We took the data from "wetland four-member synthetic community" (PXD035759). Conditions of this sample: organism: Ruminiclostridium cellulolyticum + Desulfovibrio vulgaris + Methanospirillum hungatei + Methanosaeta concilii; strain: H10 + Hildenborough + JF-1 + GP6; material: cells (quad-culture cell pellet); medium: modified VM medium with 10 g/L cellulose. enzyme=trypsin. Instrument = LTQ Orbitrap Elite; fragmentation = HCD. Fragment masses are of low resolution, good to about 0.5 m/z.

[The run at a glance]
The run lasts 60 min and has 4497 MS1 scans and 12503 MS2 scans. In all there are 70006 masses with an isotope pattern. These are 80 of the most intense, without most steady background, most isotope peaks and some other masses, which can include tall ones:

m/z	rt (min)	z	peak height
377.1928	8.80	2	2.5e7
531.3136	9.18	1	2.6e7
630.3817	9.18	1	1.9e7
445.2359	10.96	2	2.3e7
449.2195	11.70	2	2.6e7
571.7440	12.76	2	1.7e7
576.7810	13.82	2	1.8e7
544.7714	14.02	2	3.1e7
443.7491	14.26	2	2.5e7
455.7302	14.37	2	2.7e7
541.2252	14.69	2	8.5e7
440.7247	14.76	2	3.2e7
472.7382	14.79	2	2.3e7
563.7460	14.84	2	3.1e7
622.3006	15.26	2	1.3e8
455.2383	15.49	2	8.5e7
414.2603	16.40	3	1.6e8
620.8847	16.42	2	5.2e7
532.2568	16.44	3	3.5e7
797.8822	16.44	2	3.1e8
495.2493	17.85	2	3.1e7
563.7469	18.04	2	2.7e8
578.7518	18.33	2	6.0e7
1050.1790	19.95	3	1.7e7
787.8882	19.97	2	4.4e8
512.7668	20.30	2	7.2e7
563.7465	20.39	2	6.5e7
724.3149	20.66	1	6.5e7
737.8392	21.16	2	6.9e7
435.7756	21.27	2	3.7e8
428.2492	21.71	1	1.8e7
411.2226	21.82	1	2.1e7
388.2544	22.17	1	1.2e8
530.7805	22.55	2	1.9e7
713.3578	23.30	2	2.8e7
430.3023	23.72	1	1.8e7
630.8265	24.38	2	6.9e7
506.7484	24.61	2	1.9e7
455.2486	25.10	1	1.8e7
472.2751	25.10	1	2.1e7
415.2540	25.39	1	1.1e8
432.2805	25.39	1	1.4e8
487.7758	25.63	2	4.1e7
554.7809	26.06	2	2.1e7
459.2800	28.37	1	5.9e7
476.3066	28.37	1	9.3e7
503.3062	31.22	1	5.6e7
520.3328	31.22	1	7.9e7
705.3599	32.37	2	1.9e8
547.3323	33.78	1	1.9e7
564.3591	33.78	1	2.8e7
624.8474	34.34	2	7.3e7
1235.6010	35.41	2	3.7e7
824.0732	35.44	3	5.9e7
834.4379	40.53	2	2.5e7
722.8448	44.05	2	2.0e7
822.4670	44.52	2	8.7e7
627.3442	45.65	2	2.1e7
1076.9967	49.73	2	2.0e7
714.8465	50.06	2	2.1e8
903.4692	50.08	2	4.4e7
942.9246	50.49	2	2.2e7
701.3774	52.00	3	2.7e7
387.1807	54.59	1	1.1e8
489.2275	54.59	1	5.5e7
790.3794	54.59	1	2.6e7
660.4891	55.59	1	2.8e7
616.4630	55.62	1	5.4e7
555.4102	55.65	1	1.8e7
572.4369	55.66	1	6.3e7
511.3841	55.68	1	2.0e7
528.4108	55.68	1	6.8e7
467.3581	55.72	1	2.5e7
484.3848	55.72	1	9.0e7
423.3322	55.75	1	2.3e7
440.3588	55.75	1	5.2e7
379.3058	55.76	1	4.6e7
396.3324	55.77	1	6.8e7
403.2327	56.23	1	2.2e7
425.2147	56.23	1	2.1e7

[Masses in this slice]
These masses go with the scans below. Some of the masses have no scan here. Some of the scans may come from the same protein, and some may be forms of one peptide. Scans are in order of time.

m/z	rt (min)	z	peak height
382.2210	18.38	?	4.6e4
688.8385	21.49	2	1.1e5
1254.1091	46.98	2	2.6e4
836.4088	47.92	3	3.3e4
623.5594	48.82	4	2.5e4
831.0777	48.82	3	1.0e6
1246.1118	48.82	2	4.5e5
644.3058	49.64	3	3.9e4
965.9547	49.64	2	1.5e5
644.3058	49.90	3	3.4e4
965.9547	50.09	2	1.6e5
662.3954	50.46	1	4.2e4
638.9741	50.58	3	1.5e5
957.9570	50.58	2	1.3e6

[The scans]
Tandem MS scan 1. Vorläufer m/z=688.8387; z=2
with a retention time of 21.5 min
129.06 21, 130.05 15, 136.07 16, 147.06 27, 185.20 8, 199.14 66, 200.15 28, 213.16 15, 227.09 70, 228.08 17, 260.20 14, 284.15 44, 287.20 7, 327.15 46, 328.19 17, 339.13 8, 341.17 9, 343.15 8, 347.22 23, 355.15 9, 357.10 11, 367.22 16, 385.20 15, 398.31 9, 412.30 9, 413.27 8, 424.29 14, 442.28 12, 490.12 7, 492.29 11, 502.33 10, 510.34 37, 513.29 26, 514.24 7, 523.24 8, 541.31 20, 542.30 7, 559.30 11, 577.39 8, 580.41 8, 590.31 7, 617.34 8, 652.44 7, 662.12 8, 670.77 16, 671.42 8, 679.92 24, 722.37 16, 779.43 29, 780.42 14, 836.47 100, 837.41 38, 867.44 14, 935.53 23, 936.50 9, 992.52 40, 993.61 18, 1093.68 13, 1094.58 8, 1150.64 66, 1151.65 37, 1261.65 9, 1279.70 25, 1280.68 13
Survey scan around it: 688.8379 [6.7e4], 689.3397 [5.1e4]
Suggested sequence: PEGTGVGGPDYSIK
ID confidence: 99%
Peak identities:
- 147.06: y1
- 260.20: y2
- 347.22: y3
- 510.34: y4
- 722.37: y6
- 779.43: y7
- 836.47: y8
- 935.53: y9
- 992.52: y10
- 1093.68: y11
- 1150.64: y12
- 1279.70: y13
- 227.09: b2
- 284.15: b3
- 385.20: b4
- 442.28: b5
- 541.31: b6
- 867.44: b10
- 129.06: y1-H2O
- 492.29: y4-H2O
- 1261.65: y13-H2O
- 367.22: b4-H2O
- 424.29: b5-H2O
- 523.24: b6-H2O
- 580.41: b7-H2O
- 199.14: a2
- 513.29: a6
- 679.92: prec-H2O++
- 136.07: imm. Y
- 542.30: b6 isotope
- 780.42: y7 isotope
- 837.41: y8 isotope
- 936.50: y9 isotope
- 993.61: y10 isotope
- 1094.58: y11 isotope
- 1151.65: y12 isotope
- 1280.68: y13 isotope

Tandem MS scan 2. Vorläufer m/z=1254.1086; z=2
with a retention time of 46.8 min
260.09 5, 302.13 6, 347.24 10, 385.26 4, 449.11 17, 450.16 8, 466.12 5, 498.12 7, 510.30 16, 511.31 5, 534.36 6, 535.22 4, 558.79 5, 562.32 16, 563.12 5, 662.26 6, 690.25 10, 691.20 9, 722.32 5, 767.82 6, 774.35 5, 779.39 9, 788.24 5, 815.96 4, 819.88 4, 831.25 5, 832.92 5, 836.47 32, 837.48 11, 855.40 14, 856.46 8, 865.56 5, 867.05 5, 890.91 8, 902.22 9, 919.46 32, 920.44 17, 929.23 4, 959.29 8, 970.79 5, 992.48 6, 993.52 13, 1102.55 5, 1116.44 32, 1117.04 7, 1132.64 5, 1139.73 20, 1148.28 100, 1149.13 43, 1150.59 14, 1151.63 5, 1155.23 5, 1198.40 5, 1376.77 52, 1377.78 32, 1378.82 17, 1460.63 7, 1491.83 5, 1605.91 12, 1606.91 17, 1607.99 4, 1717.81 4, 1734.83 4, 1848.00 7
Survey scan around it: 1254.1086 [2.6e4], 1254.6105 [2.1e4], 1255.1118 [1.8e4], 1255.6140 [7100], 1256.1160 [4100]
Relative to scan 1, this peptide measures about 1130.54 Da heavier. The peaks in common include scan 1's y2, y3, y4, y6, y7, y8, y10 and y12.
Suggested sequence: VIPGFM(ox)IQGGDPEGTGVGGPDYSIK
ID confidence: 99%
Peak identities:
- 260.09: y2
- 347.24: y3
- 510.30: y4
- 722.32: y6
- 779.39: y7
- 836.47: y8
- 992.48: y10
- 1150.59: y12
- 1376.77: y14
- 1491.83: y15
- 1605.91: y17
- 1148.28: y23++
- 774.35: b7
- 1132.64: y12-H2O
- 511.31: y4 isotope
- 837.48: y8 isotope
- 1151.63: y12 isotope
- 1377.78: y14 isotope

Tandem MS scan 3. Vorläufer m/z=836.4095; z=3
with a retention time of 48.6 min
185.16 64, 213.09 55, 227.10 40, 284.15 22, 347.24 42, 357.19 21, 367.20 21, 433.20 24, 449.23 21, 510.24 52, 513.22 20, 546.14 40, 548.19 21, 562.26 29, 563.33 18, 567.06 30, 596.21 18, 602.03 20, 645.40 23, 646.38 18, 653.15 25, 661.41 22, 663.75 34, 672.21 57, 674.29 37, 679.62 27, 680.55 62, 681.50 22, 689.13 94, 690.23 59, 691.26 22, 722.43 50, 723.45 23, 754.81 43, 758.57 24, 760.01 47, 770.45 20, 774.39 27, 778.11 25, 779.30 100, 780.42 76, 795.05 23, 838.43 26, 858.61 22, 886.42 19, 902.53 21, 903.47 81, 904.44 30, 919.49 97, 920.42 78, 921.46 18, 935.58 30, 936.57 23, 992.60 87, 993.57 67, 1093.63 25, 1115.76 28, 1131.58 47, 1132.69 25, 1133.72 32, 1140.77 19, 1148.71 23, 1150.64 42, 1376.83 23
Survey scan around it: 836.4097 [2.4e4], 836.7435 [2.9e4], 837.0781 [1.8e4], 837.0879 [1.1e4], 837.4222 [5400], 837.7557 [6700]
The same neutral mass as scan 2, in a different charge state, but 2 min later. The peaks in common include that scan's b7, y3, y4, y6, y7, y10, y12 and y14.
Suggested sequence: VIPGFM(ox)IQGGDPEGTGVGGPDYSIK
ID confidence: 98%
Peak identities:
- 347.24: y3
- 510.24: y4
- 722.43: y6
- 779.30: y7
- 935.58: y9
- 992.60: y10
- 1093.63: y11
- 1150.64: y12
- 1376.83: y14
- 689.13: y14++
- 213.09: b2
- 367.20: b4
- 661.41: b6
- 774.39: b7
- 902.53: b8
- 1131.58: b11
- 679.62: b13++
- 758.57: b15++
- 858.61: y18-H2O++
- 778.11: b16-H2O++
- 1115.76: b23-H2O++
- 185.16: a2
- 723.45: y6 isotope
- 936.57: y9 isotope
- 993.57: y10 isotope
- 1132.69: b11 isotope

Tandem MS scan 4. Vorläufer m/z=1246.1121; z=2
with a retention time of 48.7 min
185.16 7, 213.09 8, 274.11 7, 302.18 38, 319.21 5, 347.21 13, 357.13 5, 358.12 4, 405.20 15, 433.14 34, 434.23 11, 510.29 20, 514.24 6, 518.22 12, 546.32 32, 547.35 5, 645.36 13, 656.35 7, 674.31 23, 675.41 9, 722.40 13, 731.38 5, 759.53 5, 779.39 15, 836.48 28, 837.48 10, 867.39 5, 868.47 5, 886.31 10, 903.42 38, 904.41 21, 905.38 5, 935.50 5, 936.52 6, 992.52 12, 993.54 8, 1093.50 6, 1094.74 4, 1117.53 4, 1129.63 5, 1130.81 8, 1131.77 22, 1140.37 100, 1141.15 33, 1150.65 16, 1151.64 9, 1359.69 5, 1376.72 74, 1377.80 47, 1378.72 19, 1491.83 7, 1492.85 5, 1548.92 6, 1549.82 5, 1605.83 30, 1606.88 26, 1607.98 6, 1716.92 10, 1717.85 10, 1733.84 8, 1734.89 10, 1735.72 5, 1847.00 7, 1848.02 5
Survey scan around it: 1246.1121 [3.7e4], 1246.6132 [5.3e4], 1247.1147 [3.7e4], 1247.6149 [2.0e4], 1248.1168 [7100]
Against scan 2, this peptide measures about 15.99 Da lighter. Shared peaks include scan 2's y6, y7, y8, y10, y12, y14, y15 and y17. Shifted by that mass, divided by the ion's charge: scan 2's y23++ to 1140.37.
Suggested sequence: VIPGFMIQGGDPEGTGVGGPDYSIK
ID confidence: 99%
Peak identities:
- 347.21: y3
- 510.29: y4
- 722.40: y6
- 779.39: y7
- 836.48: y8
- 935.50: y9
- 992.52: y10
- 1093.50: y11
- 1150.65: y12
- 1376.72: y14
- 1491.83: y15
- 1548.92: y16
- 1605.83: y17
- 1733.84: y18
- 867.39: y18++
- 1847.00: y19
- 1140.37: y23++
- 213.09: b2
- 514.24: b5
- 645.36: b6
- 886.31: b8
- 1359.69: y14-NH3
- 185.16: a2
- 837.48: y8 isotope
- 993.54: y10 isotope
- 1151.64: y12 isotope
- 1377.80: y14 isotope
- 1492.85: y15 isotope
- 1549.82: y16 isotope
- 1606.88: y17 isotope
- 1734.89: y18 isotope
- 1848.02: y19 isotope

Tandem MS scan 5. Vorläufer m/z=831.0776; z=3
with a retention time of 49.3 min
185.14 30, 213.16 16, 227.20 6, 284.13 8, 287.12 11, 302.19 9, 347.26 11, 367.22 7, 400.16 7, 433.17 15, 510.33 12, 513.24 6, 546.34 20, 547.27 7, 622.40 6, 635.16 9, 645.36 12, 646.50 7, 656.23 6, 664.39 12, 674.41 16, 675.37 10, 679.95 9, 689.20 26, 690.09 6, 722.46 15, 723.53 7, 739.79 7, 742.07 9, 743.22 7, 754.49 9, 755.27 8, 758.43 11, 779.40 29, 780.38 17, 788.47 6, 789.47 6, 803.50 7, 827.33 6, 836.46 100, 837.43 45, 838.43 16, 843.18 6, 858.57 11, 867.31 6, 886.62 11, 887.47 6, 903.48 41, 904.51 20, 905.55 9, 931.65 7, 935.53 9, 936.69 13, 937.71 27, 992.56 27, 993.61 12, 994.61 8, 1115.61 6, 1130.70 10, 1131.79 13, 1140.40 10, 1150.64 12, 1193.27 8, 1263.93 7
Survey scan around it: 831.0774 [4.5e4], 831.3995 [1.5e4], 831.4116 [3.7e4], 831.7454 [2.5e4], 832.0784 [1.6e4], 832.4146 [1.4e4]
The same neutral mass as scan 4, in a different charge state. Shared peaks include scan 4's y6, y7, y8, y9, y10, y12, y18++ and y23++.
Suggested sequence: VIPGFMIQGGDPEGTGVGGPDYSIK
ID confidence: 99%
Peak identities:
- 347.26: y3
- 510.33: y4
- 722.46: y6
- 779.40: y7
- 836.46: y8
- 935.53: y9
- 992.56: y10
- 1150.64: y12
- 689.20: y14++
- 803.50: y17++
- 867.31: y18++
- 1140.40: y23++
- 213.16: b2
- 367.22: b4
- 645.36: b6
- 758.43: b7
- 886.62: b8
- 1115.61: b11
- 679.95: y14-H2O++
- 185.14: a2
- 858.57: a8 or y18-H2O++
- 646.50: b6 isotope
- 723.53: y6 isotope
- 780.38: y7 isotope
- 837.43: y8 isotope
- 887.47: b8 isotope
- 993.61: y10 isotope

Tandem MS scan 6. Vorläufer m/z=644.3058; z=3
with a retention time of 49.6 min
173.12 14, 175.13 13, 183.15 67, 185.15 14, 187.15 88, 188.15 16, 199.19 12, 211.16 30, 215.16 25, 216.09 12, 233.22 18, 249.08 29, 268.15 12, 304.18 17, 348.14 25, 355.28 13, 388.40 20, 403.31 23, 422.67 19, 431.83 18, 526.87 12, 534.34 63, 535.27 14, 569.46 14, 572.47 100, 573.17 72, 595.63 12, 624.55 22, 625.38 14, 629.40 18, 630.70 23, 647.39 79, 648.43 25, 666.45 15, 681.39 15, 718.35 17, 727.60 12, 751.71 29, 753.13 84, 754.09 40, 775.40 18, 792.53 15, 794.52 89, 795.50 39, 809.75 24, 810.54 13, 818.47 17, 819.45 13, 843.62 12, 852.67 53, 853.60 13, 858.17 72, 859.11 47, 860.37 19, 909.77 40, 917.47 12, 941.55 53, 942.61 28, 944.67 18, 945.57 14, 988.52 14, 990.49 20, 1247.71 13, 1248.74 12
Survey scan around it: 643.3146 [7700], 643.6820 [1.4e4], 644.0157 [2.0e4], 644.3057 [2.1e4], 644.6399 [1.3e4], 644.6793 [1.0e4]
Suggested sequence: TM(ox)VPDSAGSQFFIMVER
ID confidence: 99%
Peak identities:
- 175.13: y1
- 304.18: y2
- 403.31: y3
- 534.34: y4
- 647.39: y5
- 794.52: y6
- 941.55: y7
- 792.53: y14++
- 249.08: b2
- 348.14: b3
- 718.35: b7
- 775.40: b8
- 388.40: b8++
- 431.83: b9++
- 990.49: b10
- 569.46: b11++
- 629.40: y5-H2O or b6-H2O
- 648.43: y5 isotope
- 795.50: y6 isotope
- 942.61: y7 isotope

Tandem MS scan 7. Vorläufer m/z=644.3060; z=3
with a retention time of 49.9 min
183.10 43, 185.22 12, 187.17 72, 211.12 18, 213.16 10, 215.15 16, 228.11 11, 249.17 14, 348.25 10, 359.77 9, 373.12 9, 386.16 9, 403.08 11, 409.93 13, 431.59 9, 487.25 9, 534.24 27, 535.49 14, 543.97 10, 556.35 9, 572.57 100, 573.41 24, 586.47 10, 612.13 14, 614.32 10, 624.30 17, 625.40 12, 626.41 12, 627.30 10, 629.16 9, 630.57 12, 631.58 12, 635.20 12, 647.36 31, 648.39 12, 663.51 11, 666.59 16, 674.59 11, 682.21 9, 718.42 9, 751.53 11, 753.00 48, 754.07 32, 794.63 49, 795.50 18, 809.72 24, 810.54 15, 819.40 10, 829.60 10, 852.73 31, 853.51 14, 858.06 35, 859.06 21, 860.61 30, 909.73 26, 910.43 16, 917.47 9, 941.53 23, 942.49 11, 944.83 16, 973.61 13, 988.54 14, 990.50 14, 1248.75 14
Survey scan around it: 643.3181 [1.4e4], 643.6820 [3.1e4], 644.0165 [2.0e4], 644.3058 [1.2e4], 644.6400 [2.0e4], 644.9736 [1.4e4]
Same precursor as scan 6 and at about the same time. Shared peaks include scan 6's b2, b3, b7, b10, y4, y6 and y7.
Suggested sequence: TM(ox)VPDSAGSQFFIMVER
ID confidence: 99%
Peak identities:
- 534.24: y4
- 794.63: y6
- 941.53: y7
- 249.17: b2
- 348.25: b3
- 718.42: b7
- 990.50: b10
- 647.36: y5 or b6
- 795.50: y6 isotope
- 942.49: y7 isotope

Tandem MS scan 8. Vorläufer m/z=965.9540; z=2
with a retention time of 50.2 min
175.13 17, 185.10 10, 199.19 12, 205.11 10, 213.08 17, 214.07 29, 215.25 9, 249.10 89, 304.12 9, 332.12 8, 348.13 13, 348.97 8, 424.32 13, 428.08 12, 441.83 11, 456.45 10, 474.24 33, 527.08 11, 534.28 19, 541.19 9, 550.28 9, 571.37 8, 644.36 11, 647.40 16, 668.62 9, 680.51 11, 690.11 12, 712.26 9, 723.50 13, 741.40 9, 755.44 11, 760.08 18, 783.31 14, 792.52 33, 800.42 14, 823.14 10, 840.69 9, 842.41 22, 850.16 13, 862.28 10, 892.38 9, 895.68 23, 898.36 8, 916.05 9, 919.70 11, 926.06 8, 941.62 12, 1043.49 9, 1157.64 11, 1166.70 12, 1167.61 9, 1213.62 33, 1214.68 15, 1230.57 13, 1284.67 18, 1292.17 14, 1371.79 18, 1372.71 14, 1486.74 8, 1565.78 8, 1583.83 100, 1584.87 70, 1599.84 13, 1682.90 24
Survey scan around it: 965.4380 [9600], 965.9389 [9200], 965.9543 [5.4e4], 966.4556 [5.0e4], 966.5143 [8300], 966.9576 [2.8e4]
The same neutral mass as scan 6, at another charge. The peaks in common include that scan's b2, b3, y1, y2, y4, y7 and y14++.
Suggested sequence: TM(ox)VPDSAGSQFFIMVER
ID confidence: 99%
Peak identities:
- 175.13: y1
- 304.12: y2
- 534.28: y4
- 941.62: y7
- 1213.62: y10
- 1284.67: y11
- 1371.79: y12
- 1486.74: y13
- 1583.83: y14
- 792.52: y14++
- 1682.90: y15
- 249.10: b2
- 348.13: b3
- 862.28: b9
- 1565.78: y14-H2O
- 1599.84: a15
- 647.40: y5 or b6
- 1214.68: y10 isotope
- 1372.71: y12 isotope
- 1584.87: y14 isotope

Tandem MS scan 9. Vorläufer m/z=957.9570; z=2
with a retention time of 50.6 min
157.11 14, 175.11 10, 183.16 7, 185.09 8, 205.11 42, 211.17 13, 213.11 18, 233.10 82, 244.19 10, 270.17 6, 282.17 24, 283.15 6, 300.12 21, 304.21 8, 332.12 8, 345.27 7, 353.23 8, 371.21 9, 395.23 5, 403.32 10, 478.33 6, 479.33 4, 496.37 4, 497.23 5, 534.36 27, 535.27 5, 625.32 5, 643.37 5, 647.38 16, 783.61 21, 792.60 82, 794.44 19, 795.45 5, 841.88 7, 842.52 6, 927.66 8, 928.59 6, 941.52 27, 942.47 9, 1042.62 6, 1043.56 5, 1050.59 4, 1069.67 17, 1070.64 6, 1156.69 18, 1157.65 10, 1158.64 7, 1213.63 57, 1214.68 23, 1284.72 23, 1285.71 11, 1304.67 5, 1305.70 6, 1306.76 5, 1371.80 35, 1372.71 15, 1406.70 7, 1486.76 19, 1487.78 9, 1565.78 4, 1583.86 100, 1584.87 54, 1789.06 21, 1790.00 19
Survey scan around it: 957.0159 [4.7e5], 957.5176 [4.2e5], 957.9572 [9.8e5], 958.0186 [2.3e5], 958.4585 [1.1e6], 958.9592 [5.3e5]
Relative to scan 8, the neutral mass is about 15.99 Da lighter. The peaks in common include scan 8's y4, y7, y10, y11, y12, y13, y14 and y14++. Moved by the same mass: that scan's b2 to 233.10, b3 to 332.12.
Suggested sequence: TMVPDSAGSQFFIMVER
ID confidence: 99%
Peak identities:
- 175.11: y1
- 403.32: y3
- 534.36: y4
- 647.38: y5
- 794.44: y6
- 941.52: y7
- 1069.67: y8
- 1156.69: y9
- 1213.63: y10
- 1284.72: y11
- 1371.80: y12
- 1486.76: y13
- 1583.86: y14
- 792.60: y14++
- 841.88: y15++
- 233.10: b2
- 332.12: b3
- 157.11: y1-H2O
- 1565.78: y14-H2O
- 783.61: y14-H2O++
- 205.11: a2
- 304.21: y2 or a3
- 795.45: y6 isotope
- 942.47: y7 isotope
- 1070.64: y8 isotope
- 1157.65: y9 isotope
- 1214.68: y10 isotope
- 1285.71: y11 isotope
- 1372.71: y12 isotope
- 1487.78: y13 isotope
- 1584.87: y14 isotope

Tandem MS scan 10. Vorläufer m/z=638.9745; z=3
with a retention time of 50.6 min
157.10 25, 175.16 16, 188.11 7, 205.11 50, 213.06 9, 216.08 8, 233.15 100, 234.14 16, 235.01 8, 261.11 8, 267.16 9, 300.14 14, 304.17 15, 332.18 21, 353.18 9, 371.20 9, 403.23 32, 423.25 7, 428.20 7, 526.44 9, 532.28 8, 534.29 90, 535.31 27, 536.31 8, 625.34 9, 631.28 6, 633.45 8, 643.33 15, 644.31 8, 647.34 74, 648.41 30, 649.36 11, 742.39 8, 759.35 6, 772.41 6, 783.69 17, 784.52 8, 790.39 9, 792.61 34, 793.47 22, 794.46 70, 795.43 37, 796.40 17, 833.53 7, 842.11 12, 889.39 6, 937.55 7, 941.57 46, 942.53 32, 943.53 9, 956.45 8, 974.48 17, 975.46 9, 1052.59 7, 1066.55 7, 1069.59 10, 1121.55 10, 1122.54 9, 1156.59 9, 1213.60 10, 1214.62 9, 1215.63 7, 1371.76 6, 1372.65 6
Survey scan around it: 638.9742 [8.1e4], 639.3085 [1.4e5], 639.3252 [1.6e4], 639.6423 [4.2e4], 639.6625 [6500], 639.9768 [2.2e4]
Same neutral mass as scan 9, at another charge and at about the same time. Shared peaks include that scan's y6, y7, y8, y9, y10, y12, y14++ and y15++.
Suggested sequence: TMVPDSAGSQFFIMVER
ID confidence: 99%
Peak identities:
- 175.16: y1
- 304.17: y2
- 403.23: y3
- 534.29: y4
- 647.34: y5
- 794.46: y6
- 941.57: y7
- 1069.59: y8
- 1156.59: y9
- 1213.60: y10
- 1371.76: y12
- 792.61: y14++
- 842.11: y15++
- 233.15: b2
- 332.18: b3
- 631.28: b6
- 759.35: b8
- 974.48: b10
- 1121.55: b11
- 157.10: y1-H2O
- 1052.59: y8-NH3
- 526.44: y8-H2O++
- 216.08: b2-NH3
- 371.20: b8-H2O++
- 956.45: b10-H2O
- 205.11: a2
- 648.41: y5 isotope
- 795.43: y6 isotope
- 942.53: y7 isotope
- 975.46: b10 isotope
- 1214.62: y10 isotope
- 1372.65: y12 isotope

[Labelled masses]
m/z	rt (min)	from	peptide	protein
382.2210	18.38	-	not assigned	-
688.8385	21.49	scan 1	PEGTGVGGPDYSIK	Peptidyl-prolyl cis-trans isomerase (B8I1F8)
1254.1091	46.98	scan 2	VIPGFM(ox)IQGGDPEGTGVGGPDYSIK	Peptidyl-prolyl cis-trans isomerase (B8I1F8)
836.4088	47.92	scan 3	VIPGFM(ox)IQGGDPEGTGVGGPDYSIK	Peptidyl-prolyl cis-trans isomerase (B8I1F8)
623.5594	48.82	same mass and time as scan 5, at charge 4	VIPGFMIQGGDPEGTGVGGPDYSIK	Peptidyl-prolyl cis-trans isomerase (B8I1F8)
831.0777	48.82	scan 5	VIPGFMIQGGDPEGTGVGGPDYSIK	Peptidyl-prolyl cis-trans isomerase (B8I1F8)
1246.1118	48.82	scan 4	VIPGFMIQGGDPEGTGVGGPDYSIK	Peptidyl-prolyl cis-trans isomerase (B8I1F8)
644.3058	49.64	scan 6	TM(ox)VPDSAGSQFFIMVER	Peptidyl-prolyl cis-trans isomerase (B8I1F8)
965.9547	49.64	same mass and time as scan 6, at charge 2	TM(ox)VPDSAGSQFFIMVER	Peptidyl-prolyl cis-trans isomerase (B8I1F8)
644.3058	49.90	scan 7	TM(ox)VPDSAGSQFFIMVER	Peptidyl-prolyl cis-trans isomerase (B8I1F8)
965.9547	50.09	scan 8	TM(ox)VPDSAGSQFFIMVER	Peptidyl-prolyl cis-trans isomerase (B8I1F8)
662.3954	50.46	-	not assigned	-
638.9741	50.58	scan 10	TMVPDSAGSQFFIMVER	Peptidyl-prolyl cis-trans isomerase (B8I1F8)
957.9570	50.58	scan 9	TMVPDSAGSQFFIMVER	Peptidyl-prolyl cis-trans isomerase (B8I1F8)

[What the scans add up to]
- Scans 1, 2, 3, 4, 5, 6, 7, 8, 9 and 10: 3 peptides of Peptidyl-prolyl cis-trans isomerase (Ccel_1402, B8I1F8). These scans cover residues 50-74 and 98-114 of its 173 residues.